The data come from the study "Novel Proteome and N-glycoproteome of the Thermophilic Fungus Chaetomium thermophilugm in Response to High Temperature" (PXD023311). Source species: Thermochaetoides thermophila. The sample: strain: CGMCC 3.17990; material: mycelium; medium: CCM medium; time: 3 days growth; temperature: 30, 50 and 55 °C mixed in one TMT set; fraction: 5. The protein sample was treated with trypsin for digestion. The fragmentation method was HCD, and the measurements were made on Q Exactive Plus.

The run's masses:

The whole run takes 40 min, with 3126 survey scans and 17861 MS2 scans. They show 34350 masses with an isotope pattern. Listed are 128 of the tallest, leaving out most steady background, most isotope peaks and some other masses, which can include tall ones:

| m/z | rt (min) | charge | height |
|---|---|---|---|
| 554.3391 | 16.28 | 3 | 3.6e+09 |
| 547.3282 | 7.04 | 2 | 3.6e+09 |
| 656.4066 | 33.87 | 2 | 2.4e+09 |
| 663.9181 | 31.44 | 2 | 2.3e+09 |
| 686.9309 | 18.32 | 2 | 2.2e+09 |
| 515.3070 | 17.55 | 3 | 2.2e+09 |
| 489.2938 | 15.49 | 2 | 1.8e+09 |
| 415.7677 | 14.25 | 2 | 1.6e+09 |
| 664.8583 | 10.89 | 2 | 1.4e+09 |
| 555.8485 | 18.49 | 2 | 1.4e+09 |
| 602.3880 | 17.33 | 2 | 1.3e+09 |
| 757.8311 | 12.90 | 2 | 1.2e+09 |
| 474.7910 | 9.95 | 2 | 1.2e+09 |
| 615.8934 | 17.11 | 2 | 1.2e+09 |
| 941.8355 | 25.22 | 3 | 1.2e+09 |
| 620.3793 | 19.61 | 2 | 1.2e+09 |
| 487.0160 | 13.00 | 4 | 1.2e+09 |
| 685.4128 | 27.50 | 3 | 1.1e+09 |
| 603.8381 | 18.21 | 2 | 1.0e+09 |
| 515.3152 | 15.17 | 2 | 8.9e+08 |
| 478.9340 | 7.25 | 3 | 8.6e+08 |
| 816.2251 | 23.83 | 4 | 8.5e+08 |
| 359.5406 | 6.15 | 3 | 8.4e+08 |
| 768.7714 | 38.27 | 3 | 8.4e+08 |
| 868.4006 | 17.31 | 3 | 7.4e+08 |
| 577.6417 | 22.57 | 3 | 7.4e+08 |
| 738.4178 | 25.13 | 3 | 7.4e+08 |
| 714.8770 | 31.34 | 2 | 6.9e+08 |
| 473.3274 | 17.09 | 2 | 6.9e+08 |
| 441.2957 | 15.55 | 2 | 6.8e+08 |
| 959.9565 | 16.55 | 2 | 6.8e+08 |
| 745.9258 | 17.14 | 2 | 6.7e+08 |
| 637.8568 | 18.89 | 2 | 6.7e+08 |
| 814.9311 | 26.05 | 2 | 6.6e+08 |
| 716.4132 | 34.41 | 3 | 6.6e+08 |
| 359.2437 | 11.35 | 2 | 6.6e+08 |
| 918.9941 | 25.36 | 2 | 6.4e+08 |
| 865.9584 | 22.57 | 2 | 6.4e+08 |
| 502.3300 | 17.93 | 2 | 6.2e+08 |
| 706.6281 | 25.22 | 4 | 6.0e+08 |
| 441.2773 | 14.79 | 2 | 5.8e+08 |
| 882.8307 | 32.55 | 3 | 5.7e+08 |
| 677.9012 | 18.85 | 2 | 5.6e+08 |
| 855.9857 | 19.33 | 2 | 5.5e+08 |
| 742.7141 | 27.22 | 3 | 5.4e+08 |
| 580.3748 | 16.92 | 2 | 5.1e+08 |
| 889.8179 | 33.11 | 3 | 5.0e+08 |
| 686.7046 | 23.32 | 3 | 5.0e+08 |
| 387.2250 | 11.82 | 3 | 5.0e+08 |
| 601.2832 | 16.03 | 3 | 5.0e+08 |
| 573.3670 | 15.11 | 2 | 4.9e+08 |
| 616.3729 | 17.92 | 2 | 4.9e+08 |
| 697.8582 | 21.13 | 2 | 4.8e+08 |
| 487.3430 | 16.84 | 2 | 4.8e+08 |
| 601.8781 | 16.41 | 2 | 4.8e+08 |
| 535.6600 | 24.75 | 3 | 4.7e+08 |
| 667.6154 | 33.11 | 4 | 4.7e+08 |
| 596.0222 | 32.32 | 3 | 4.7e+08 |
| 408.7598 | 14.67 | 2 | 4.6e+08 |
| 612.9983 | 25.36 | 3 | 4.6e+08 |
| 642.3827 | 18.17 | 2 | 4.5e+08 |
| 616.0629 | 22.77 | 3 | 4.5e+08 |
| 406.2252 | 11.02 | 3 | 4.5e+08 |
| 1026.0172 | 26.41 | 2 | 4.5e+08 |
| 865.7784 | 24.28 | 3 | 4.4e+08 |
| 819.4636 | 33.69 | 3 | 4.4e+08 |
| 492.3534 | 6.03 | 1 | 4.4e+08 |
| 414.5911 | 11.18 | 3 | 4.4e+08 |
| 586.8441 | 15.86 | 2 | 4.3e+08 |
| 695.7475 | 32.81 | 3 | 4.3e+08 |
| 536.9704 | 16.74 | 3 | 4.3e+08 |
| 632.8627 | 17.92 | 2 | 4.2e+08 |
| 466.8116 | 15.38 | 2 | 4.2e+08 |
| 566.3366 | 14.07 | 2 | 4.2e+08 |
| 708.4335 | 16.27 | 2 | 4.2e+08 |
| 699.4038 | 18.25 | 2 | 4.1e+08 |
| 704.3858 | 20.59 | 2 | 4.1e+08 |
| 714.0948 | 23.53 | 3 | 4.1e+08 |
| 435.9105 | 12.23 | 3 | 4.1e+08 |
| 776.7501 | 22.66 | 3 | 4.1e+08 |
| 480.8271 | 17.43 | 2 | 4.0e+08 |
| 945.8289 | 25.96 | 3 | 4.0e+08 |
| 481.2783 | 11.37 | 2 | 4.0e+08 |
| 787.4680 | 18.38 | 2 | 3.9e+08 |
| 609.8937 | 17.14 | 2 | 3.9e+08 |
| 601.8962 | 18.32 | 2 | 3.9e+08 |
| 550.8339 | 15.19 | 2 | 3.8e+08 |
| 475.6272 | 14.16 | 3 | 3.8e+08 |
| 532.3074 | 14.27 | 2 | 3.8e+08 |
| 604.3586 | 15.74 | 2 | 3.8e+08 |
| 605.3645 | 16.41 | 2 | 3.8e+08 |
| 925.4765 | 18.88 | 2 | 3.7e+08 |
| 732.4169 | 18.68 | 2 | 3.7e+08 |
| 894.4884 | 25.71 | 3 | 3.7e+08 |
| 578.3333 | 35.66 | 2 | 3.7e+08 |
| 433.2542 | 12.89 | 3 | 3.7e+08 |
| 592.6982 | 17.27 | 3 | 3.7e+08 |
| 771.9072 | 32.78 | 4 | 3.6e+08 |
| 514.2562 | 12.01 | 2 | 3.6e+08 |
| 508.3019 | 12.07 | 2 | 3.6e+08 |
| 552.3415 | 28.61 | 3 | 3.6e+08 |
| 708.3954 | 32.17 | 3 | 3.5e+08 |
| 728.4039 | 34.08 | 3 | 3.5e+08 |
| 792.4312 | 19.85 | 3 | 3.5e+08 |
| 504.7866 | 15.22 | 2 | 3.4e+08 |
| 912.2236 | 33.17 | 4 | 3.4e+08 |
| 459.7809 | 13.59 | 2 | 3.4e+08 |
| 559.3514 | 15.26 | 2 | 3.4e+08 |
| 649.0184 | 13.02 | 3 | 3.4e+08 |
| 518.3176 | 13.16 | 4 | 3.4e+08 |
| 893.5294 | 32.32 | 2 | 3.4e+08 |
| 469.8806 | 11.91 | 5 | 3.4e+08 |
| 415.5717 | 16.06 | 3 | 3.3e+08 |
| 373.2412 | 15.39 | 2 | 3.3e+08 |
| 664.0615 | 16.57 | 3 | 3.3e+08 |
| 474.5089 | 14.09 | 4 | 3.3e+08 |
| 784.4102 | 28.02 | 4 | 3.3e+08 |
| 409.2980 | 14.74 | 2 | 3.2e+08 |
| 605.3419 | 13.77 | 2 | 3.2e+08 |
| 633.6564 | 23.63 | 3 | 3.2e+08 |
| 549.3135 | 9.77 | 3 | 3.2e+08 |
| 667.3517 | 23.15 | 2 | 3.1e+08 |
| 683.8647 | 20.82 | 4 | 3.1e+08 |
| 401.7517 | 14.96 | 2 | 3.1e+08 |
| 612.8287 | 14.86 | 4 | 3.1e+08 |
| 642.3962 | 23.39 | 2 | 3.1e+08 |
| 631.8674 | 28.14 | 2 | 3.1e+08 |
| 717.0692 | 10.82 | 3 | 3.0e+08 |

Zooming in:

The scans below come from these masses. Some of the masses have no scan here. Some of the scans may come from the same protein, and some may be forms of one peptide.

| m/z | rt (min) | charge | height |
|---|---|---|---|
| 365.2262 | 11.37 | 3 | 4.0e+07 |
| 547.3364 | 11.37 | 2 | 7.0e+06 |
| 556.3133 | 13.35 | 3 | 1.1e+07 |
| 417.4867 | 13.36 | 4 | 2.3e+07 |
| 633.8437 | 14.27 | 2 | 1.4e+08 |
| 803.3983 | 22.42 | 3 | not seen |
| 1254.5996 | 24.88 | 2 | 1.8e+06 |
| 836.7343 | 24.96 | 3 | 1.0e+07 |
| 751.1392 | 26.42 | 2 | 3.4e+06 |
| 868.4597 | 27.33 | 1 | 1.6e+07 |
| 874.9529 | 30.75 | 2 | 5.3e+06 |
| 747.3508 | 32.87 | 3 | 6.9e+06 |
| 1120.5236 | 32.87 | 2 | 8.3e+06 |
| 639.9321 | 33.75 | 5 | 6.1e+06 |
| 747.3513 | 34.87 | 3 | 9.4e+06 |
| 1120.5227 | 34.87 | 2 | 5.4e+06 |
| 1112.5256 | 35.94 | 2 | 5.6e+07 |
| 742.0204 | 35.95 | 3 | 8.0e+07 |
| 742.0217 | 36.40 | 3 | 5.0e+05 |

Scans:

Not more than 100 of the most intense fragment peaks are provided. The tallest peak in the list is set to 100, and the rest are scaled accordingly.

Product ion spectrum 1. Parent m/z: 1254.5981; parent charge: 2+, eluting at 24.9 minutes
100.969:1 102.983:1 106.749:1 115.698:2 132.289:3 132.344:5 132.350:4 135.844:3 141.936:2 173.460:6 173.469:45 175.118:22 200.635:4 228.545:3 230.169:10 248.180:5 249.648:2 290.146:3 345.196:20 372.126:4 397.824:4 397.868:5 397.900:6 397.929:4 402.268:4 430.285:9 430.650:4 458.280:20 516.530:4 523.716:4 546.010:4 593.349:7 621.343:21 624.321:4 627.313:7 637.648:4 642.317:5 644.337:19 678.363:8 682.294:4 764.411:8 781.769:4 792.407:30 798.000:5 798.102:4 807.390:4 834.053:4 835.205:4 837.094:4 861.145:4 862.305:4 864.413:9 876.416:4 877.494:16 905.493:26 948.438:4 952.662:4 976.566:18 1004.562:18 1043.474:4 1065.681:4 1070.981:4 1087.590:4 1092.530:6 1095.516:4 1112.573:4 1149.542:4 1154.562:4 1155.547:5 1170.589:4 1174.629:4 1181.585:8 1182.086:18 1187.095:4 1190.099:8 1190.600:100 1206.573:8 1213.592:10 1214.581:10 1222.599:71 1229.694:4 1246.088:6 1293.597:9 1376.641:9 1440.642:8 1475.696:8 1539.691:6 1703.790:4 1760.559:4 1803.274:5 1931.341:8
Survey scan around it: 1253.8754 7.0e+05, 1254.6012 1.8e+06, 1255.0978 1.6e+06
Possible identities:
* [+229.1629]-DLYGNIVM[+15.9949]SGGTTM[+15.9949]YPGLSDR - 99%
Source protein: Actin (CTHT_0062070, G0SE15, Chaetomium thermophilum)
Fragment annotation:
prec-CH4SO++: 1222.599
b5: 792.407
b6: 905.493
y1: 175.118
b3: 621.343
b2: 458.280
b1: 345.196
y6: 644.337
b7: 1004.562
a7: 976.566
a6: 877.494
whole tag: 230.169
a2: 430.285
y13-CH4SO: 1293.597
y12-CH4SO: 1206.573
y14-CH4SO: 1440.642
a5: 764.411
b4: 678.363
a3: 593.349
y6-NH3: 627.313
prec-NH3++: 1246.088
y10-CH4SO: 1092.530
y7: 807.390
b9-CH4SO: 1174.629
b8-CH4SO: 1087.590
y2: 290.146

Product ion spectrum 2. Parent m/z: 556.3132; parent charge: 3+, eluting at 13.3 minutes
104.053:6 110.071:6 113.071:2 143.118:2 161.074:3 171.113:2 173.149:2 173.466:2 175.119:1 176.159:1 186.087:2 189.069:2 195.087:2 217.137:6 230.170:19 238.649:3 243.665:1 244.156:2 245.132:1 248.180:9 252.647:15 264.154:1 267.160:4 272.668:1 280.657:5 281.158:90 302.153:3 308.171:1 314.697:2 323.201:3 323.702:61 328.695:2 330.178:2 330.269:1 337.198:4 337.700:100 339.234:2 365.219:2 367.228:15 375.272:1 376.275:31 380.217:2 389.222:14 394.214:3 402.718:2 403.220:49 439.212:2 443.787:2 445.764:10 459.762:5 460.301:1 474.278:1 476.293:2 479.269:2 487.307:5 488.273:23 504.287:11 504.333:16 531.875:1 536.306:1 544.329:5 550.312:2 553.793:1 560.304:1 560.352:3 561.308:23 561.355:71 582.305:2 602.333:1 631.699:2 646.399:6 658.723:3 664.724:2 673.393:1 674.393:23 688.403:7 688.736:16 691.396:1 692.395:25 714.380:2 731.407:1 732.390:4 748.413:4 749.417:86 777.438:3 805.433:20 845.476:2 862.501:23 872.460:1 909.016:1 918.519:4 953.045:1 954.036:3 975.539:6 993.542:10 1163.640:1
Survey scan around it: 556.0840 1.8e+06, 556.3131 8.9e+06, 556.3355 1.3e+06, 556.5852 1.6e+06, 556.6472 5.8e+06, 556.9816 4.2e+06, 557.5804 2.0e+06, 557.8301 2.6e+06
Possible identities:
* [+229.1629]-HHGIMIGMGQK[+229.1629] - 99%
Source protein: Actin (CTHT_0062070, G0SE15, Chaetomium thermophilum)
Fragment annotation:
b4++: 337.700
b3++: 281.158
y5: 749.417
y3: 561.355
b5++: 403.220
y1: 376.275
y4: 692.395
y6: 862.501
b3: 561.308
b7++: 488.273
b4: 674.393
b5: 805.433
whole tag: 230.170
y2: 504.333
b1: 367.228
b2++: 252.647
b2: 504.287
y7: 993.542
a4: 646.399
Imm-M: 104.053
Imm-H: 110.071
b7: 975.539
IM-CO internal: 217.137
y3-NH3: 544.329
y2-NH3: 487.307
b6++: 459.762
y5-NH3: 732.390
b6: 918.519
GIM internal: 302.153
a5: 777.438
b5-H2O++: 394.214
GM-CO internal: 161.074
a2: 476.293
GM internal: 189.069
b4-H2O++: 328.695
a1: 339.234
y2-NH3++: 244.156
y6-NH3: 845.476
GI-CO internal: 143.118
b9++: 582.305
prec-H2O+++: 550.312
GQ internal: 186.087
b7-H2O++: 479.269
GI internal: 171.113
HGIM internal: 439.212
HG internal: 195.087
IM internal: 245.132
y9: 1163.640
y3-NH3++: 272.668
HGI internal: 308.171
b8++: 553.793

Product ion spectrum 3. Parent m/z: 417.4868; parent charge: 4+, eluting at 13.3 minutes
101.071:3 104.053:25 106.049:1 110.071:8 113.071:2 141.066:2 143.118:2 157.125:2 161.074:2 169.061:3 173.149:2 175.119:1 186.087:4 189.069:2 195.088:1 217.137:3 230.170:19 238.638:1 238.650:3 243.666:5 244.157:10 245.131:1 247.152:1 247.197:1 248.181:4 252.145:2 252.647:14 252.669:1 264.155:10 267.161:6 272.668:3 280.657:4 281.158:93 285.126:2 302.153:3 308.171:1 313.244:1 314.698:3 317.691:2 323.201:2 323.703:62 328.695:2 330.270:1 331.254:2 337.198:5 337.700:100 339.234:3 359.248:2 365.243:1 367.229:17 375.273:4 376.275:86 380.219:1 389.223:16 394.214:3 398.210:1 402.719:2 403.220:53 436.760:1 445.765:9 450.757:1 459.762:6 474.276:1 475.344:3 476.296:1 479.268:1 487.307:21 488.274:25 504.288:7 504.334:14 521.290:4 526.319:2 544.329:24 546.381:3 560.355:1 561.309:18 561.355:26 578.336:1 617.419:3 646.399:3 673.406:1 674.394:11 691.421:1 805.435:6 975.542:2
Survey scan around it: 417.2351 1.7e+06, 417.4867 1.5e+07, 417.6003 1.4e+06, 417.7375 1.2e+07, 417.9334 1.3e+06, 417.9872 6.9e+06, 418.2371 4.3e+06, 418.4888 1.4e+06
The same neutral mass as scan 2, in a different charge state and at about the same time. Recurring here: that scan's b5, b5++, b6++, b7, b7++, y1, y2 and y3.
Possible identities:
* [+229.1629]-HHGIMIGMGQK[+229.1629] - 99%
Source protein: Actin (CTHT_0062070, G0SE15, Chaetomium thermophilum)
Fragment annotation:
b4++: 337.700
b3++: 281.158
y1: 376.275
b5++: 403.220
y3: 561.355
Imm-M: 104.053
b7++: 488.274
y3-NH3: 544.329
y2-NH3: 487.307
whole tag: 230.170
b3: 561.309
b1: 367.229
b2++: 252.647
y2: 504.334
b4: 674.394
y2-NH3++: 244.157
Imm-H: 110.071
b2: 504.288
b6++: 459.762
b5: 805.435
GQ internal: 186.087
IM-CO internal: 217.137
a4: 646.399
y3-NH3++: 272.668
GIM internal: 302.153
b5-H2O++: 394.214
Imm-Q: 101.071
a1: 339.234
GM internal: 189.069
b7: 975.542
b4-H2O++: 328.695
y1-NH3: 359.248
GM-CO internal: 161.074
a2: 476.296
IM internal: 245.131
b7-H2O++: 479.268
HG internal: 195.088
HGI internal: 308.171
b6-H2O++: 450.757
y2++: 252.669

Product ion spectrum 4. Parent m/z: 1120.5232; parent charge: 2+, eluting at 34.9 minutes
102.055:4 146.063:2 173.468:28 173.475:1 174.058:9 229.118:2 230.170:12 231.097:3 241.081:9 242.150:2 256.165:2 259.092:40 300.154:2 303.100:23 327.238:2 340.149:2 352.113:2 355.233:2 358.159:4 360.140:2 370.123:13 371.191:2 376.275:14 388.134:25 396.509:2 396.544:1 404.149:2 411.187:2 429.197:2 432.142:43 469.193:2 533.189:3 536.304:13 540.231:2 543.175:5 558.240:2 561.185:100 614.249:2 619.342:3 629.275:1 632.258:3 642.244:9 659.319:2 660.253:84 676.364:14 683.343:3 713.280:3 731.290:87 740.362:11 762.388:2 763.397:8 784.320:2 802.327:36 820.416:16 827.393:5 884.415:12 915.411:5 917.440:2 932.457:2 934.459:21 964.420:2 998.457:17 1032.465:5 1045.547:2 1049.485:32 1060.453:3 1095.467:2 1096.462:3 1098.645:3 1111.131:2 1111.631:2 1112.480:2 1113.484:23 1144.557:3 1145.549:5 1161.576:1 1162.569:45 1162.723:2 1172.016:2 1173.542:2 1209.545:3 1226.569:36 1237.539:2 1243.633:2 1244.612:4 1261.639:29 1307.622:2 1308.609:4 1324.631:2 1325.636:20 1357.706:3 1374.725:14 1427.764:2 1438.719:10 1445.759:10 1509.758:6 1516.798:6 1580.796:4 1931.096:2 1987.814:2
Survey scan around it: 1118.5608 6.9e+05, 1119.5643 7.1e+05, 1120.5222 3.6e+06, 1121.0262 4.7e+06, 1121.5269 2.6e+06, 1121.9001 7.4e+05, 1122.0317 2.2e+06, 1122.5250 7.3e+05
Possible identities:
* [+42.0106]-MEEEVAALVIDNGSGM[+15.9949]C[+57.0215]K[+229.1629] - 99%
Source protein: Actin (CTHT_0062070, G0SE15, Chaetomium thermophilum)
Fragment annotation:
b4: 561.185
b6: 731.290
b5: 660.253
y9-CH4SO: 1162.569
b3: 432.142
EE internal: 259.092
b7: 802.327
y9: 1226.569
y8-CH4SO: 1049.485
y10-CH4SO: 1261.639
EEE internal: 388.134
y8: 1113.484
b2: 303.100
y7-CH4SO: 934.459
y10: 1325.636
y7: 998.457
y6-CH4SO: 820.416
y1: 376.275
y4-CH4SO: 676.364
y11-CH4SO: 1374.725
y2: 536.304
EEE-H2O internal: 370.123
whole tag: 230.170
y6: 884.415
y4: 740.362
y12-CH4SO: 1445.759
y11: 1438.719
EE-H2O internal: 241.081
b1: 174.058
b5-H2O: 642.244
y5-CH4SO: 763.397
y12: 1509.758
y13-CH4SO: 1516.798
b4-H2O: 543.175
y5: 827.393
b8: 915.411
y13: 1580.796
EEV internal: 358.159
y10-NH3: 1308.609
Imm-E: 102.055
a5: 632.258
b6-H2O: 713.280
y8-NH3: 1096.462
EE-CO internal: 231.097
y3-CH4SO: 619.342
y9-NH3: 1209.545
y3: 683.343
a4: 533.189
VAAL internal: 355.233
AAL internal: 256.165
VAA internal: 242.150
y10-H2O: 1307.622
a1: 146.063
EV internal: 229.118
EVA internal: 300.154
a3: 404.149
y8-H2O: 1095.467
b7-H2O: 784.320
EEV-H2O internal: 340.149
EVAA internal: 371.191
EEVA internal: 429.197

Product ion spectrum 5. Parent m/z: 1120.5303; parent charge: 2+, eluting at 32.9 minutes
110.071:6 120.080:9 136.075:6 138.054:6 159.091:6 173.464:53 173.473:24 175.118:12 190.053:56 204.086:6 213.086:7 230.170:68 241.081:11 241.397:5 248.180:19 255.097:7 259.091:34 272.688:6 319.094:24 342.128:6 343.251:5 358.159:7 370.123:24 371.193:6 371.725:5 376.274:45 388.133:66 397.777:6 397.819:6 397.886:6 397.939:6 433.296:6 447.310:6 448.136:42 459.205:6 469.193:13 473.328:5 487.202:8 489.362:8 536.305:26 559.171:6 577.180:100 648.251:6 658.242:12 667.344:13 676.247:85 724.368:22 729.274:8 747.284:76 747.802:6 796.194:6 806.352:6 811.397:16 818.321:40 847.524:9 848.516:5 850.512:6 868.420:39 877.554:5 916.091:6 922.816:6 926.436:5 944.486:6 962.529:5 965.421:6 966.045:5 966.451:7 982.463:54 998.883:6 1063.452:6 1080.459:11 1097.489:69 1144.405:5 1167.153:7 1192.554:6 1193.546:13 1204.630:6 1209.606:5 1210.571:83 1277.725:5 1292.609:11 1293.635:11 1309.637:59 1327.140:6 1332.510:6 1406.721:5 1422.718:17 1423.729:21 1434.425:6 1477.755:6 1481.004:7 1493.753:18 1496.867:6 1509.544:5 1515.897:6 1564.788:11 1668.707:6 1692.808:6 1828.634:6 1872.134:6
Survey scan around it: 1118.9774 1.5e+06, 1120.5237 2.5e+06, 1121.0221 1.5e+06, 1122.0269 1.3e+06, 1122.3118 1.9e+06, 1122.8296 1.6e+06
Possible identities:
* [+42.0106]-M[+15.9949]EEEVAALVIDNGSGMC[+57.0215]K[+229.1629] - 90%
Source protein: Actin (CTHT_0062070, G0SE15, Chaetomium thermophilum)
Fragment annotation:
b4: 577.180
b5: 676.247
y9: 1210.571
b6: 747.284
y8: 1097.489
whole tag: 230.170
EEE internal: 388.133
y10: 1309.637
b1: 190.053
y7: 982.463
y1: 376.274
b3: 448.136
b7: 818.321
y6: 868.420
EE internal: 259.091
y2: 536.305
b2: 319.094
EEE-H2O internal: 370.123
y4: 724.368
y11 isotope: 1423.729
y12: 1493.753
y11: 1422.718
y5: 811.397
y9-NH3: 1193.546
y3: 667.344
b5-H2O: 658.242
EE-H2O internal: 241.081
y13: 1564.788
y10-NH3: 1292.609
y8-NH3: 1080.459
EEEV internal: 487.202
b6-H2O: 729.274
EEV internal: 358.159
b2-CH4SO: 255.097
a5: 648.251
y9-H2O: 1192.554
EVAA internal: 371.193
b4-H2O: 559.171

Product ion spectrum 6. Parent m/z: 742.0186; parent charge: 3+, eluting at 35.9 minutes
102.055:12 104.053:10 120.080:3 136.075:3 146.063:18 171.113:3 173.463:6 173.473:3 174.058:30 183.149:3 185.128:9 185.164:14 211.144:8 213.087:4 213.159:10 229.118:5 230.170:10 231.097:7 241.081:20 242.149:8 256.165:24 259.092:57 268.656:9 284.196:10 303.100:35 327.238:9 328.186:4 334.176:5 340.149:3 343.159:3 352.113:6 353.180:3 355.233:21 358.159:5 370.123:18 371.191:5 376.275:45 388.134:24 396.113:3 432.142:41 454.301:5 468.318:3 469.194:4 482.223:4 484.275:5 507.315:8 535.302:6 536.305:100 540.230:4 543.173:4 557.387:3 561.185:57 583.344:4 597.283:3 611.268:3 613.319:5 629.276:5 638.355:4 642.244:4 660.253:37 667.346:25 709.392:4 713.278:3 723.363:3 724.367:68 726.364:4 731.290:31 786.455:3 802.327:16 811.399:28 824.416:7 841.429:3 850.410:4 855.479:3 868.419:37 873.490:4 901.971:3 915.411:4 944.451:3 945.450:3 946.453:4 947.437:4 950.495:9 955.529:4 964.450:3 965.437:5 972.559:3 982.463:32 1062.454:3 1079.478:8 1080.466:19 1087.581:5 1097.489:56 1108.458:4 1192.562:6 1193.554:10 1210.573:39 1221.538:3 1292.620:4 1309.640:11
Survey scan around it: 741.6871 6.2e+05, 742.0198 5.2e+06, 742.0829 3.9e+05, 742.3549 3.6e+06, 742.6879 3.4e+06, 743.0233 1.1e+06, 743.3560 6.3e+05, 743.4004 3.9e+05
Relative to scan 4, this peptide measures about 16.00 Da lighter. The peaks in common include scan 4's b3, b4, b5, b6, b7, b8, y1 and y2. Shifted by that mass: that scan's y3 to 667.346, y4 to 724.367, y5 to 811.399, y6 to 868.419, y7 to 982.463.
Possible identities:
* [+42.0106]-MEEEVAALVIDNGSGMC[+57.0215]K[+229.1629] - 99%
Source protein: Actin (CTHT_0062070, G0SE15, Chaetomium thermophilum)
Fragment annotation:
y2: 536.305
y4: 724.367
EE internal: 259.092
b4: 561.185
y8: 1097.489
y1: 376.275
b3: 432.142
y9: 1210.573
b5: 660.253
y6: 868.419
b2: 303.100
y7: 982.463
b6: 731.290
b1: 174.058
y5: 811.399
y3: 667.346
EEE internal: 388.134
AAL internal: 256.165
VAAL internal: 355.233
EE-H2O internal: 241.081
y8-NH3: 1080.466
EEE-H2O internal: 370.123
a1: 146.063
b7: 802.327
LV-CO internal: 185.164
Imm-E: 102.055
y10: 1309.640
whole tag: 230.170
Imm-M: 104.053
ALV internal: 284.196
LV internal: 213.159
y9-NH3: 1193.554
AL internal: 185.128
y2++: 268.656
y8-H2O: 1079.478
VAA internal: 242.149
EE-CO internal: 231.097
y9-H2O: 1192.562
y7-NH3: 965.437
EVAA internal: 371.191
EV internal: 229.118
y3++: 334.176
EEV internal: 358.159
y10-NH3: 1292.620
b4-H2O: 543.173
b5-H2O: 642.244
y6-H2O: 850.410
VID internal: 328.186
b8: 915.411
y9-NH3++: 597.283
VA internal: 171.113
b6-H2O: 713.278
y7-H2O: 964.450
EEV-H2O internal: 340.149
IDN internal: 343.159

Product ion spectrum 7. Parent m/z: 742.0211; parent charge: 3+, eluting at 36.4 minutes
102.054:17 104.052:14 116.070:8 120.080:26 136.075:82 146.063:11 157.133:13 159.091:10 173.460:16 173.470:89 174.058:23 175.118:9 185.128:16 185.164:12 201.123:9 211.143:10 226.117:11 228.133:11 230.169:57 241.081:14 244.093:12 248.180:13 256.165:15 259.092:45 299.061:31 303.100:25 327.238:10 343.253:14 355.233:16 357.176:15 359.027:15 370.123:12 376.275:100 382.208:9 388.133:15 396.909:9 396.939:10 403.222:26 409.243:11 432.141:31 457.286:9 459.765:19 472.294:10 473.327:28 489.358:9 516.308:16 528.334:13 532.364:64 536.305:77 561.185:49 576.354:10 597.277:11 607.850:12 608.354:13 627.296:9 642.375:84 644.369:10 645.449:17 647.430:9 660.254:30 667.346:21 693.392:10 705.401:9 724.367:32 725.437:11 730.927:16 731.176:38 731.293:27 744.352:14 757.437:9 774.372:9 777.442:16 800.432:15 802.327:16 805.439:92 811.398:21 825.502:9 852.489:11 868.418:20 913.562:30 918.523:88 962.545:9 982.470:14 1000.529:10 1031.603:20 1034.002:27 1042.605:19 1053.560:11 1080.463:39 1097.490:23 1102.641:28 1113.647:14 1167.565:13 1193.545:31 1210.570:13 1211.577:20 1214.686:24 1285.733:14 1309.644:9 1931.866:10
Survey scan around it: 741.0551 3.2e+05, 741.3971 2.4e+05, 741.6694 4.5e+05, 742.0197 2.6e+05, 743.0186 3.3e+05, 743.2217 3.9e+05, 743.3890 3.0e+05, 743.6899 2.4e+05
The same precursor as scan 6. Recurring here: that scan's y3, y4, y5, y6, y7, y8, y9 and y10.
Possible identities:
* [+42.0106]-MEEEVAALVIDNGSGMC[+57.0215]K[+229.1629] - 99%
Source protein: Actin (CTHT_0062070, G0SE15, Chaetomium thermophilum)
Fragment annotation:
y1: 376.275
y2: 536.305
whole tag: 230.169
b4: 561.185
y8-NH3: 1080.463
y4: 724.367
y9-NH3: 1193.545
b3: 432.141
b5: 660.254
b6: 731.293
b2: 303.100
y8: 1097.490
b1: 174.058
y5: 811.398
y3: 667.346
y6: 868.418
Imm-E: 102.054
b7: 802.327
VAAL internal: 355.233
EEE internal: 388.133
AAL internal: 256.165
y7: 982.470
Imm-M: 104.052
y9: 1210.570
EEE-H2O internal: 370.123
a1: 146.063
y9-NH3++: 597.277
y10: 1309.644

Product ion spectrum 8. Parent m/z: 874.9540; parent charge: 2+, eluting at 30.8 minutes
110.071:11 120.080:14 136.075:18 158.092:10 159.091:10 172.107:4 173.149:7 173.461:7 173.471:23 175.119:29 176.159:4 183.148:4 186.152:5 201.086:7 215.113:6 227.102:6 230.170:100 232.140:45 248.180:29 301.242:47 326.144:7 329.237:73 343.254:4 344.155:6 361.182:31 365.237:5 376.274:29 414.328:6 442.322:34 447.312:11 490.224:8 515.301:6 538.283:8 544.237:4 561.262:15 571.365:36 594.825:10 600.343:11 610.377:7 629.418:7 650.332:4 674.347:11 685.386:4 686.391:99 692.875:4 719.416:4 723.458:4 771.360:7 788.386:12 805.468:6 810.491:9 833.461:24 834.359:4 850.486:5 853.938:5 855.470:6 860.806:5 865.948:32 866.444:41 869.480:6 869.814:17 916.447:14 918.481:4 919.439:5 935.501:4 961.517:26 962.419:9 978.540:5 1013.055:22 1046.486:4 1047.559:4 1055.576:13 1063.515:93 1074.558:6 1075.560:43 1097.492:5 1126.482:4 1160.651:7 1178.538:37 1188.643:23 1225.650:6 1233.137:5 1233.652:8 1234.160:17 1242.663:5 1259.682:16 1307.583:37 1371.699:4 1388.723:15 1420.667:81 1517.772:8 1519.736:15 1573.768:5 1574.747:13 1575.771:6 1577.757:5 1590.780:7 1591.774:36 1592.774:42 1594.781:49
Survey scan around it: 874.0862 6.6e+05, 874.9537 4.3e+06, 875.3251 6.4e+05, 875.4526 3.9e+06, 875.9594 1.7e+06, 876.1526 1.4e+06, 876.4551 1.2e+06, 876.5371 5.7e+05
Possible identities:
* [+229.1629]-VLEDFQNLAEEGR - 99%
Source protein: Nucleolar protein 2 (CTHT_0072950, G0SHQ0, Chaetomium thermophilum)
Fragment annotation:
whole tag: 230.170
b4: 686.391
y9: 1063.515
y12: 1420.667
b1: 329.237
a1: 301.242
y2: 232.140
b7: 1075.560
prec-NH3++: 866.444
y10: 1178.538
y11: 1307.583
b3: 571.365
b2: 442.322
prec-H2O++: 865.948
y3: 361.182
y1: 175.119
b6: 961.517
b5: 833.461
b8: 1188.643
b9: 1259.682
y5: 561.262
b10: 1388.723
y8: 916.447
Imm-F: 120.080
y7: 788.386
y6: 674.347
y1-NH3: 158.092
b11: 1517.772
y4: 490.224
y7-NH3: 771.360
AE internal: 201.086
a8: 1160.651
a5: 805.468
y2-NH3: 215.113
a2: 414.328
y3-NH3: 344.155
b9-NH3: 1242.663
y9-NH3: 1046.486
y5-NH3: 544.237
b10-NH3: 1371.699
a7: 1047.559

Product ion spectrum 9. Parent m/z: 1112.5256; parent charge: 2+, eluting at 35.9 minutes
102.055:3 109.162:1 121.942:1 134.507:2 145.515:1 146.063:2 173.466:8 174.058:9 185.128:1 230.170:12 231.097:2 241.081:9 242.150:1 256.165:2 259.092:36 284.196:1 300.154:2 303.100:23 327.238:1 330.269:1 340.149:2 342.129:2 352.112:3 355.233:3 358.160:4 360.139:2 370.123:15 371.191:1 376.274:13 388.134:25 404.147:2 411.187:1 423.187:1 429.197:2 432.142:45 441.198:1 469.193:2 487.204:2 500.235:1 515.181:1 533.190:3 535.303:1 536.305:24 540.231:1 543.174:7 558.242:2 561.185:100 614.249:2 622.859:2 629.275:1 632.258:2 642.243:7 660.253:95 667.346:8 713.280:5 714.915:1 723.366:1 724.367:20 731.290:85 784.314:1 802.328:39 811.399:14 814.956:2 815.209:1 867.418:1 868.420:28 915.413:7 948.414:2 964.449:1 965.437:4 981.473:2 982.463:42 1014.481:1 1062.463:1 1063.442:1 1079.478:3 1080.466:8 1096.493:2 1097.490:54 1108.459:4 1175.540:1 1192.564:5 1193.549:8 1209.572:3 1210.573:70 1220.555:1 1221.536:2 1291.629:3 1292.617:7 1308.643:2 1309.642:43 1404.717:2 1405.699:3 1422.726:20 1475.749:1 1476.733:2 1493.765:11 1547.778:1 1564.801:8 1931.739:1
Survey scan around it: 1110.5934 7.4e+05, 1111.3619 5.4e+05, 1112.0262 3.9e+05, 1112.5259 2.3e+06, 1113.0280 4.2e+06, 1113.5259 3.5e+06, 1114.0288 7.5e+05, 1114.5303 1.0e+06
The same neutral mass as scan 6, at another charge and at about the same time. The peaks in common include scan 6's y3, y4, y5, y6, y7, y8, y9 and y10.
Possible identities:
* [+42.0106]-MEEEVAALVIDNGSGMC[+57.0215]K[+229.1629] - 99%
Source protein: Actin (CTHT_0062070, G0SE15, Chaetomium thermophilum)
Fragment annotation:
b4: 561.185
b5: 660.253
b6: 731.290
y9: 1210.573
y8: 1097.490
b3: 432.142
y10: 1309.642
y7: 982.463
b7: 802.328
EE internal: 259.092
y6: 868.420
EEE internal: 388.134
y2: 536.305
b2: 303.100
y4: 724.367
y11: 1422.726
EEE-H2O internal: 370.123
y5: 811.399
y1: 376.274
whole tag: 230.170
y12: 1493.765
EE-H2O internal: 241.081
b1: 174.058
y3: 667.346
y8-NH3: 1080.466
y9-NH3: 1193.549
y13: 1564.801
b5-H2O: 642.243
b4-H2O: 543.174
b8: 915.413
y10-NH3: 1292.617
b6-H2O: 713.280
y9-H2O: 1192.564
y7-NH3: 965.437
EEV internal: 358.160
y11-NH3: 1405.699
a4: 533.190
y10-H2O: 1291.629
VAAL internal: 355.233
y8-H2O: 1079.478
Imm-E: 102.055
a1: 146.063
a5: 632.258
EEEV internal: 487.204
a3: 404.147
AAL internal: 256.165
EVA internal: 300.154
EE-CO internal: 231.097
y12-NH3: 1476.733
EEV-H2O internal: 340.149
y11-H2O: 1404.717
EEVA internal: 429.197
AL internal: 185.128
EVAA internal: 371.191
y12-H2O: 1475.749
y7-H2O: 964.449
VAA internal: 242.150
ALV internal: 284.196
b9: 1014.481
b7-H2O: 784.314
y13-NH3: 1547.778

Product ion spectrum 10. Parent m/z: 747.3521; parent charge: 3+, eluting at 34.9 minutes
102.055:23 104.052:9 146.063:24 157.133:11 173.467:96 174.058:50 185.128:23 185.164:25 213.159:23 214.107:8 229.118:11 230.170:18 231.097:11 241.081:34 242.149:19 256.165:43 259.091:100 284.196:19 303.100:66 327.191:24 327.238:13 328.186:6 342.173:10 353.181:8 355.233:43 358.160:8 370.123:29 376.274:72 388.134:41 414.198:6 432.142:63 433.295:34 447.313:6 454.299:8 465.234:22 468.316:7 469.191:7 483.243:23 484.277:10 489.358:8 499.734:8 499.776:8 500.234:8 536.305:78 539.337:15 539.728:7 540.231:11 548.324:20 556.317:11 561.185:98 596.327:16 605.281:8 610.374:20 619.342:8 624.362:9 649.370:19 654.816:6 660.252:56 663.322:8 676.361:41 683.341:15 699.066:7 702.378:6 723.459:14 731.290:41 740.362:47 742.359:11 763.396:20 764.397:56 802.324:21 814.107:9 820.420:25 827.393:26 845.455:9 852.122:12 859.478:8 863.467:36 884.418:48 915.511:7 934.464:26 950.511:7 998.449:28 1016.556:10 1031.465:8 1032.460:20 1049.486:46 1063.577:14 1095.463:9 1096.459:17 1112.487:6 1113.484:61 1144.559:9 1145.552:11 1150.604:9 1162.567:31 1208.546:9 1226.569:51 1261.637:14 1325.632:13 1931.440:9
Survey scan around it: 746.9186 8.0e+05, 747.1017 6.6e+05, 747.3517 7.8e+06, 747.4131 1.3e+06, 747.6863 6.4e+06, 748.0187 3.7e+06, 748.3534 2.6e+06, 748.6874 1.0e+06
The same neutral mass as scan 4, in a different charge state and at about the same time. Recurring here: that scan's y3, y4, y5, y6, y7, y8, y9 and y10.
Possible identities:
* [+42.0106]-MEEEVAALVIDNGSGM[+15.9949]C[+57.0215]K[+229.1629] - 99%
Source protein: Actin (CTHT_0062070, G0SE15, Chaetomium thermophilum)
Fragment annotation:
EE internal: 259.091
b4: 561.185
y2: 536.305
y1: 376.274
b2: 303.100
b3: 432.142
y8: 1113.484
b5: 660.252
y9: 1226.569
b1: 174.058
y6: 884.418
y4: 740.362
y8-CH4SO: 1049.486
AAL internal: 256.165
VAAL internal: 355.233
y4-CH4SO: 676.361
EEE internal: 388.134
b6: 731.290
EE-H2O internal: 241.081
y9-CH4SO: 1162.567
EEE-H2O internal: 370.123
y7: 998.449
y5: 827.393
y7-CH4SO: 934.464
y6-CH4SO: 820.420
LV-CO internal: 185.164
a1: 146.063
Imm-E: 102.055
LV internal: 213.159
AL internal: 185.128
b7: 802.324
y5-CH4SO: 763.396
VAA internal: 242.149
ALV internal: 284.196
whole tag: 230.170
y8-NH3: 1096.459
y3: 683.341
y10-CH4SO: 1261.637
y10: 1325.632
EV internal: 229.118
EE-CO internal: 231.097
AL-CO internal: 157.133
y3++: 342.173
Imm-M: 104.052
y7++ isotope: 500.234
y10++: 663.322
EEV internal: 358.160
y3-CH4SO: 619.342
y7++: 499.734
VID internal: 328.186
y5++: 414.198

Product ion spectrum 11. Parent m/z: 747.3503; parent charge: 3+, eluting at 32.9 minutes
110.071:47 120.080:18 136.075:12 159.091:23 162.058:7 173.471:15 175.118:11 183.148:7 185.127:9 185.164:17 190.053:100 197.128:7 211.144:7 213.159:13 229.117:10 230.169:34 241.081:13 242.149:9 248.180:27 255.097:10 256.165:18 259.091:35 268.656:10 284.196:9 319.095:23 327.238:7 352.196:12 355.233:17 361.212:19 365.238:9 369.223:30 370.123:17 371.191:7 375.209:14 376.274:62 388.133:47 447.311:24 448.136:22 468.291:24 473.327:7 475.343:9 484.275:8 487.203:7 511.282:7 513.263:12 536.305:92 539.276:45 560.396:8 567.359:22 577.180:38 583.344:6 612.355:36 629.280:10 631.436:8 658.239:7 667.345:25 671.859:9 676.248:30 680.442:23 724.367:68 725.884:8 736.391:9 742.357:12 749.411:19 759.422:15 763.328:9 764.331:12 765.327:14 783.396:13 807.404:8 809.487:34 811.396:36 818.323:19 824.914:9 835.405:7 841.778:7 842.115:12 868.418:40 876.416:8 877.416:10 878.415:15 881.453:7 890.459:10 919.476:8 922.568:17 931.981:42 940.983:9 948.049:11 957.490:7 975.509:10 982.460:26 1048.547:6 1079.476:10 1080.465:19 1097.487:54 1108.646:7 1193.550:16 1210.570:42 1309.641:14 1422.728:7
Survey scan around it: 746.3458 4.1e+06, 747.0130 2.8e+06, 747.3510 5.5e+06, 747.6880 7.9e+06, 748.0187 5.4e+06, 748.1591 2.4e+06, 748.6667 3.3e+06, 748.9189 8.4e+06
Same neutral mass as scan 5, in a different charge state and at about the same time. Shared peaks include scan 5's y4, y5, y6, y7, y8, y9, y10 and y11.
Possible identities:
* [+42.0106]-M[+15.9949]EEEVAALVIDNGSGMC[+57.0215]K[+229.1629] - 99%
Source protein: Actin (CTHT_0062070, G0SE15, Chaetomium thermophilum)
Fragment annotation:
b1: 190.053
y2: 536.305
y4: 724.367
y1: 376.274
y8: 1097.487
EEE internal: 388.133
y9: 1210.570
y6: 868.418
b4: 577.180
y5: 811.396
EE internal: 259.091
whole tag: 230.169
b5: 676.248
y7: 982.460
y3: 667.345
b2: 319.095
b3: 448.136
b7: 818.323
y8-NH3: 1080.465
AAL internal: 256.165
EEE-H2O internal: 370.123
VAAL internal: 355.233
LV-CO internal: 185.164
y9-NH3: 1193.550
y10: 1309.641
LV internal: 213.159
EE-H2O internal: 241.081
EV internal: 229.117
y2++: 268.656
b2-CH4SO: 255.097
y8-H2O: 1079.476
VAA internal: 242.149
AL internal: 185.127
ALV internal: 284.196
EVAA internal: 371.191
b5-H2O: 658.239
y11: 1422.728
a1: 162.058
EEEV internal: 487.203

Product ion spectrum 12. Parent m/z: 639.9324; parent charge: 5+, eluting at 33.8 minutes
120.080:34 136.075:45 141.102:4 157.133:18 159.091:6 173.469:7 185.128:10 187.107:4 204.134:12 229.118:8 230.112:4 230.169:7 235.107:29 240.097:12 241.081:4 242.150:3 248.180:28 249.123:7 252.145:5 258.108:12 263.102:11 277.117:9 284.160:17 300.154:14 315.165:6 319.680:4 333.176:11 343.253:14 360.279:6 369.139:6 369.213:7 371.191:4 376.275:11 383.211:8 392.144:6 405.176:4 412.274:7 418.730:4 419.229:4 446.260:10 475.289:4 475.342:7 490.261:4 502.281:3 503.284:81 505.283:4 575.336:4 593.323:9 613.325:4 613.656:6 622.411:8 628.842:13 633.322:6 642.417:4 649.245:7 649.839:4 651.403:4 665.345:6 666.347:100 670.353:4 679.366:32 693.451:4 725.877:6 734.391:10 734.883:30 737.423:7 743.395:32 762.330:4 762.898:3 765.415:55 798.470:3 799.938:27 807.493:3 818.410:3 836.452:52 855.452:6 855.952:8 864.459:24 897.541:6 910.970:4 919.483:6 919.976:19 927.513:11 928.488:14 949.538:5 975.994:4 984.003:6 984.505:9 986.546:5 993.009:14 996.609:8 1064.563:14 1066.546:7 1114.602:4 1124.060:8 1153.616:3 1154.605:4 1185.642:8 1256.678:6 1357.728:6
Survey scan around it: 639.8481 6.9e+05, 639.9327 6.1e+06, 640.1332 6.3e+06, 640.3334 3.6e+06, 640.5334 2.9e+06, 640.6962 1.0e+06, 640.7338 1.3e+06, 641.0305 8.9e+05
Possible identities:
* [+229.1629]-LC[+57.0215]YVALDFEQEIQTAAQSSH[+57.0215]LEK[+229.1629] - 55%
* [+229.1629]-LC[+57.0215]YVALDFEQEIQTAAQSSHLE[+57.0215]K[+229.1629] - 15%
* anything else - 30%
Same sequence; the site is what is uncertain.
Source protein: Actin (CTHT_0062070, G0SE15, Chaetomium thermophilum), if the peptide is right
Fragment annotation for the leading candidate:
b3: 666.347
b2: 503.284
b4: 765.415
b5: 836.452
Imm-Y: 136.075
Imm-F: 120.080
y10++: 679.366
y11++: 743.395
y11-NH3++: 734.883
DF-CO internal: 235.107
y12++: 799.938
y13++: 864.459
y14-NH3++: 919.976
AL-CO internal: 157.133
y14++: 928.488
b1: 343.253
ALD internal: 300.154
y15++: 993.009
b7: 1064.563
y9++: 628.842
EQ internal: 258.108
EQ-H2O internal: 240.097
y1: 376.275
DF internal: 263.102
y11-H2O++: 734.391
AL internal: 185.128
y8++: 593.323
FE internal: 277.117
y15-H2O++ isotope: 984.505
y17++: 1124.060
LD internal: 229.118
y8: 1185.642
y13-NH3++: 855.952
y16++: 1066.546
a4: 737.423
FE-CO internal: 249.123
whole tag: 230.169
DFE internal: 392.144
y10: 1357.728
y9: 1256.678
y15-H2O++: 984.003
y13-H2O++: 855.452
y14-H2O++: 919.483
y6: 986.546
b6: 949.538
FEQ internal: 405.176
QT internal: 230.112
y7: 1114.602
a2: 475.289
QEI internal: 371.191
IQ internal: 242.150

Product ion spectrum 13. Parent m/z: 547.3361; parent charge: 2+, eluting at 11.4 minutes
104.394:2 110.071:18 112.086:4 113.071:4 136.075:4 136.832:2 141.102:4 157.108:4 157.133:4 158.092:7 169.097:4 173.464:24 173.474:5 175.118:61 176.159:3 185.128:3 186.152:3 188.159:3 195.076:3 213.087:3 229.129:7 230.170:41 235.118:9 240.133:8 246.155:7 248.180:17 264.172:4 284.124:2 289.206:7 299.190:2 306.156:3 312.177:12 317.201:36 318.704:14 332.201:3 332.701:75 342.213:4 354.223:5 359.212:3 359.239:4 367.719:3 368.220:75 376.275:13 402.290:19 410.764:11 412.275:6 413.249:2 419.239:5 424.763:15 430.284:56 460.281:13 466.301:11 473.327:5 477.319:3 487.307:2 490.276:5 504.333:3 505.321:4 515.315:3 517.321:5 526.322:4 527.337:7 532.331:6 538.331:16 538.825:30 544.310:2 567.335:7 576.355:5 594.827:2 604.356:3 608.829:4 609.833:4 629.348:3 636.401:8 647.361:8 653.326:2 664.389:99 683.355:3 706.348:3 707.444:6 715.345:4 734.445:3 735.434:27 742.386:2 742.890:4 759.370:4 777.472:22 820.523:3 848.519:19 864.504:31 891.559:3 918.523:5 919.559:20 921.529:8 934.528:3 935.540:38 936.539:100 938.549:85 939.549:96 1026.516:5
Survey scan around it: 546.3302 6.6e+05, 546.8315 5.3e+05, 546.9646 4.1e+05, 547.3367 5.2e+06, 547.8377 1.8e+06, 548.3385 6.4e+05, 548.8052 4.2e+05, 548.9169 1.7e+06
Possible identities:
* [+229.1629]-SLPHAIAR - 99%
Source protein: Actin (CTHT_0062070, G0SE15, Chaetomium thermophilum)
Fragment annotation:
b4++: 332.701
b5++: 368.220
y1: 175.118
b2: 430.284
whole tag: 230.170
b1: 317.201
prec-NH3++: 538.825
b5: 735.434
y7: 777.472
b7: 919.559
b6: 848.519
a2: 402.290
Imm-H: 110.071
prec-H2O++: 538.331
b6++: 424.763
b7++: 460.281
PH internal: 235.118
y6-NH3: 647.361
b3: 527.337
a1: 289.206
y2: 246.155
y2-NH3: 229.129
y5: 567.335
y1-NH3: 158.092
a5: 707.444
b2-H2O: 412.275
LPHA internal: 419.239
PHAIA internal: 490.276
y3-NH3: 342.213
y3: 359.239
Imm-R-NH3: 112.086
AI-CO internal: 157.133
y1-H2O: 157.108
a7: 891.559
a6: 820.523
PHA internal: 306.156
AI internal: 185.128
b5-H2O++: 359.212
y4-NH3: 413.249

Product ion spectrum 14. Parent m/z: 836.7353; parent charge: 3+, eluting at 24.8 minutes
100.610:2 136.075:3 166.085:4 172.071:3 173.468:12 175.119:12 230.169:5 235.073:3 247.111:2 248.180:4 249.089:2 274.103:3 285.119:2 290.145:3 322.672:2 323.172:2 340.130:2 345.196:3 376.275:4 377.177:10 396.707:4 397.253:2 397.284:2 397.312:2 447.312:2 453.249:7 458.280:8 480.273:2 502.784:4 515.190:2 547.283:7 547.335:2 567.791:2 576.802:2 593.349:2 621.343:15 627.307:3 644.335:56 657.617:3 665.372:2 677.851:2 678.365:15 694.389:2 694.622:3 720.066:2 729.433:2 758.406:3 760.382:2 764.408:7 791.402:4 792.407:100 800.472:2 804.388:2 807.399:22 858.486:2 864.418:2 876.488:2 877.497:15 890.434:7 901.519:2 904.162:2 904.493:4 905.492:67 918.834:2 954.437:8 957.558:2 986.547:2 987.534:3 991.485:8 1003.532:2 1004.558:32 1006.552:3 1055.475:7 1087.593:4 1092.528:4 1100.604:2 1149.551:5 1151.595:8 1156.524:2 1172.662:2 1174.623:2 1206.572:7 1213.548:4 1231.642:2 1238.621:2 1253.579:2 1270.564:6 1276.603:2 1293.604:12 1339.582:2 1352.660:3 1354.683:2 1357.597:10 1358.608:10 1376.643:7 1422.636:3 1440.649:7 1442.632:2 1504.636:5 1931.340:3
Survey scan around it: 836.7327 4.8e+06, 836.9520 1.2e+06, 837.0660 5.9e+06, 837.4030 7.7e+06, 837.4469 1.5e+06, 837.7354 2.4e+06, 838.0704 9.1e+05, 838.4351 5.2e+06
Same neutral mass as scan 1, in a different charge state and at about the same time. Recurring here: that scan's b4, b5, b6, b7, y1, y2, y6 and y7.
Possible identities:
* [+229.1629]-DLYGNIVM[+15.9949]SGGTTM[+15.9949]YPGLSDR - 99%
Source protein: Actin (CTHT_0062070, G0SE15, Chaetomium thermophilum)
Fragment annotation:
b5: 792.407
b6: 905.492
y6: 644.335
b7: 1004.558
y7: 807.399
a6: 877.497
b4: 678.365
b3: 621.343
y13-CH4SO: 1293.604
y1: 175.119
y13 isotope: 1358.608
y3: 377.177
y13: 1357.597
y8: 954.437
y9-CH4SO: 991.485
b2: 458.280
b8: 1151.595
y12-CH4SO: 1206.572
a5: 764.408
y5: 547.283
y8-CH4SO: 890.434
y9: 1055.475
y12: 1270.564
whole tag: 230.169
y11-CH4SO: 1149.551
y14: 1504.636
y11: 1213.548
y10-CH4SO: 1092.528
b8-CH4SO: 1087.593
y2: 290.145
y6-NH3: 627.307
GN internal: 172.071
M[+15.9949]S internal: 235.073
b11: 1352.660
b1: 345.196
b7-NH3: 987.534
Imm-Y: 136.075
b9: 1238.621
y13-H2O: 1339.582
y10: 1156.524
b9-CH4SO: 1174.623
y6++: 322.672
TM[+15.9949] internal: 249.089
b10-CH4SO: 1231.642
a3: 593.349
b7-H2O: 986.547
VM[+15.9949] internal: 247.111

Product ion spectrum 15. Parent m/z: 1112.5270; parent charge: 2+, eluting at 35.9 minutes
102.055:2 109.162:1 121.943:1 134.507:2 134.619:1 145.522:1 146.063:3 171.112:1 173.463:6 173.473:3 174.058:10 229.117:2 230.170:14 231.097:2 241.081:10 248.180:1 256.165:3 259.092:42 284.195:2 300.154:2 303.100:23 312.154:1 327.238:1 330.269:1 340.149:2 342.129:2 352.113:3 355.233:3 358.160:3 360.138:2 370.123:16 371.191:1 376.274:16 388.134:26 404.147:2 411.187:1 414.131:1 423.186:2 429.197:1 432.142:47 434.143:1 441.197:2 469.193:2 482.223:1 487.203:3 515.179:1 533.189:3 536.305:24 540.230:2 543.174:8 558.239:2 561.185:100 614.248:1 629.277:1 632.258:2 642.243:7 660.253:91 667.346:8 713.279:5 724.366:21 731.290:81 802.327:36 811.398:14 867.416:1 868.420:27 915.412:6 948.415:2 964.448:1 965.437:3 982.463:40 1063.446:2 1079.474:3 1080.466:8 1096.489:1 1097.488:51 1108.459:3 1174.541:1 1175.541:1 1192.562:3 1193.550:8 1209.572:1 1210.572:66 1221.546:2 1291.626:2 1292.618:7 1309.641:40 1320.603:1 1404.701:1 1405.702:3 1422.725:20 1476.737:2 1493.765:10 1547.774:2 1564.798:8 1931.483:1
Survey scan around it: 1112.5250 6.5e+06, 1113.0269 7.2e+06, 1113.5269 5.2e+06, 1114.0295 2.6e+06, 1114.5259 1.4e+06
The same neutral mass as scan 7, in a different charge state. Shared peaks include that scan's y3, y4, y5, y6, y7, y8, y9 and y10.
Possible identities:
* [+42.0106]-MEEEVAALVIDNGSGMC[+57.0215]K[+229.1629] - 99%
Source protein: Actin (CTHT_0062070, G0SE15, Chaetomium thermophilum)
Fragment annotation:
b4: 561.185
b5: 660.253
b6: 731.290
y9: 1210.572
y8: 1097.488
b3: 432.142
EE internal: 259.092
y10: 1309.641
y7: 982.463
b7: 802.327
y6: 868.420
EEE internal: 388.134
y2: 536.305
b2: 303.100
y4: 724.366
y11: 1422.725
y1: 376.274
EEE-H2O internal: 370.123
whole tag: 230.170
y5: 811.398
EE-H2O internal: 241.081
b1: 174.058
y12: 1493.765
y9-NH3: 1193.550
b4-H2O: 543.174
y8-NH3: 1080.466
y3: 667.346
y13: 1564.798
b5-H2O: 642.243
y10-NH3: 1292.618
b8: 915.412
b6-H2O: 713.279
y7-NH3: 965.437
y11-NH3: 1405.702
y9-H2O: 1192.562
EEV internal: 358.160
y8-H2O: 1079.474
AAL internal: 256.165
VAAL internal: 355.233
a1: 146.063
a4: 533.189
EEEV internal: 487.203
y13-NH3: 1547.774
EE-CO internal: 231.097
a3: 404.147
a5: 632.258
EVA internal: 300.154
Imm-E: 102.055
ALV internal: 284.195
y10-H2O: 1291.626
y12-NH3: 1476.737
EEV-H2O internal: 340.149
EV internal: 229.117
EEVA internal: 429.197
EVAA internal: 371.191
b3-H2O: 414.131
y7-H2O: 964.448
VA internal: 171.112

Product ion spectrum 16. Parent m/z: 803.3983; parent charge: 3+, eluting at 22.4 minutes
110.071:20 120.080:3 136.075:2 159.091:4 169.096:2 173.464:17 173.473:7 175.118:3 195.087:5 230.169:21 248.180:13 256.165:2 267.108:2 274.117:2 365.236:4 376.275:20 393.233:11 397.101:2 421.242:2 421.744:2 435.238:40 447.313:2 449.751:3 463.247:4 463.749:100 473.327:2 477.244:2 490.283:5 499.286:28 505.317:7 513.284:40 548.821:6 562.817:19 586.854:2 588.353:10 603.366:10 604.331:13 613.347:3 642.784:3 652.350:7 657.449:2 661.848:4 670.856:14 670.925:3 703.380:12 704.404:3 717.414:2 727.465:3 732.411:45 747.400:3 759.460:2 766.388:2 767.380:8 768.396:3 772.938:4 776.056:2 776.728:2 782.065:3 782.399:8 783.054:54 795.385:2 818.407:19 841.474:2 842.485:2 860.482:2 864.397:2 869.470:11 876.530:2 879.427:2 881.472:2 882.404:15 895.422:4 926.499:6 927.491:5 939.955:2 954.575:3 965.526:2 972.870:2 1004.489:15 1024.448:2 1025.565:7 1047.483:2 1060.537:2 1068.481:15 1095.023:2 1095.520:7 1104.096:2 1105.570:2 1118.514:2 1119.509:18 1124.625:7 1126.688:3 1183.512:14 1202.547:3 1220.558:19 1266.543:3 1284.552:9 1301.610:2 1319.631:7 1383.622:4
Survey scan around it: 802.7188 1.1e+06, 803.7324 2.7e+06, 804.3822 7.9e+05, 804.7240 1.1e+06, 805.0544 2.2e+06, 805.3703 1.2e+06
Possible identities:
* [+229.1629]-YPIEHGVVTN[+0.9840]WDDM[+15.9949]EK[+229.1629] - 99%
Source protein: Actin (CTHT_0062070, G0SE15, Chaetomium thermophilum)
Fragment annotation:
b6++: 463.749
b4: 732.411
b7++: 513.284
b5++: 435.238
whole tag: 230.169
y1: 376.275
Imm-H: 110.071
y5-CH4SO: 818.407
b8++: 562.817
y8-CH4SO: 1220.558
y7-CH4SO: 1119.509
y5: 882.404
y6-CH4SO: 1004.489
y6: 1068.481
y7: 1183.512
b10++: 670.856
b9-H2O++: 604.331
y4-CH4SO: 703.380
b1: 393.233
b5: 869.470
y3-CH4SO: 588.353
b3: 603.366
y8: 1284.552
y4: 767.380
y9-CH4SO: 1319.631
y2: 505.317
b7: 1025.565
y3: 652.350
b8: 1124.625
b6: 926.499
HG internal: 195.087
b2: 490.283
a1: 365.236
y9: 1383.622
b10-H2O++: 661.848
Imm-W: 159.091
y8++: 642.784
prec-CH4SO+++: 782.065
y8-H2O: 1266.543
b9++: 613.347
Imm-Y: 136.075
GVV internal: 256.165
PIEH internal: 477.244
EH internal: 267.108
y5-H2O: 864.397
a5: 841.474

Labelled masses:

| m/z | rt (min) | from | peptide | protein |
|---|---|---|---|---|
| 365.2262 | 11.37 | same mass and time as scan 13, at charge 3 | [+229.1629]-SLPHAIAR | Actin (G0SE15) |
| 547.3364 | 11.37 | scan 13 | [+229.1629]-SLPHAIAR | Actin (G0SE15) |
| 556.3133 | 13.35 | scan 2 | [+229.1629]-HHGIMIGMGQK[+229.1629] | Actin (G0SE15) |
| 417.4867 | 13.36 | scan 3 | [+229.1629]-HHGIMIGMGQK[+229.1629] | Actin (G0SE15) |
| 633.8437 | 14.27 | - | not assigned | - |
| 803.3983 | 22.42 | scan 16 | [+229.1629]-YPIEHGVVTN[+0.9840]WDDM[+15.9949]EK[+229.1629] | Actin (G0SE15) |
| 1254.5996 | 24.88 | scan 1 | [+229.1629]-DLYGNIVM[+15.9949]SGGTTM[+15.9949]YPGLSDR | Actin (G0SE15) |
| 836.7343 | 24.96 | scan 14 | [+229.1629]-DLYGNIVM[+15.9949]SGGTTM[+15.9949]YPGLSDR | Actin (G0SE15) |
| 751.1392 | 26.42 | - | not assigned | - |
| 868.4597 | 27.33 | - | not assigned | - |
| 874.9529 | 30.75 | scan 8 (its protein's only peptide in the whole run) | [+229.1629]-VLEDFQNLAEEGR | Nucleolar protein 2 (G0SHQ0) (rests on one peptide) |
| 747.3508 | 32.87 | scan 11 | [+42.0106]-M[+15.9949]EEEVAALVIDNGSGMC[+57.0215]K[+229.1629] | Actin (G0SE15) |
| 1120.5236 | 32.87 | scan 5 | [+42.0106]-M[+15.9949]EEEVAALVIDNGSGMC[+57.0215]K[+229.1629] | Actin (G0SE15) |
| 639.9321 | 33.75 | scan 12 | [+229.1629]-LC[+57.0215]YVALDFEQEIQTAAQSSH[+57.0215]LEK[+229.1629] (uncertain) | Actin (G0SE15), if the peptide is right |
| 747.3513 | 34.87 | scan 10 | [+42.0106]-MEEEVAALVIDNGSGM[+15.9949]C[+57.0215]K[+229.1629] | Actin (G0SE15) |
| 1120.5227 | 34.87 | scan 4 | [+42.0106]-MEEEVAALVIDNGSGM[+15.9949]C[+57.0215]K[+229.1629] | Actin (G0SE15) |
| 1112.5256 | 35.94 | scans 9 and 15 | [+42.0106]-MEEEVAALVIDNGSGMC[+57.0215]K[+229.1629] | Actin (G0SE15) |
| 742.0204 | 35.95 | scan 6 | [+42.0106]-MEEEVAALVIDNGSGMC[+57.0215]K[+229.1629] | Actin (G0SE15) |
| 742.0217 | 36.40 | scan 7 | [+42.0106]-MEEEVAALVIDNGSGMC[+57.0215]K[+229.1629] | Actin (G0SE15) |

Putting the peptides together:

- Scans 1, 2, 3, 4, 5, 6, 7, 9, 10, 11, 13, 14, 15 and 16: 5 peptides of Actin (CTHT_0062070, G0SE15, Chaetomium thermophilum). These scans cover residues 1-18, 40-50, 69-84, 170-177 and 292-312 of its 375 residues. Scan 12 may belong here too.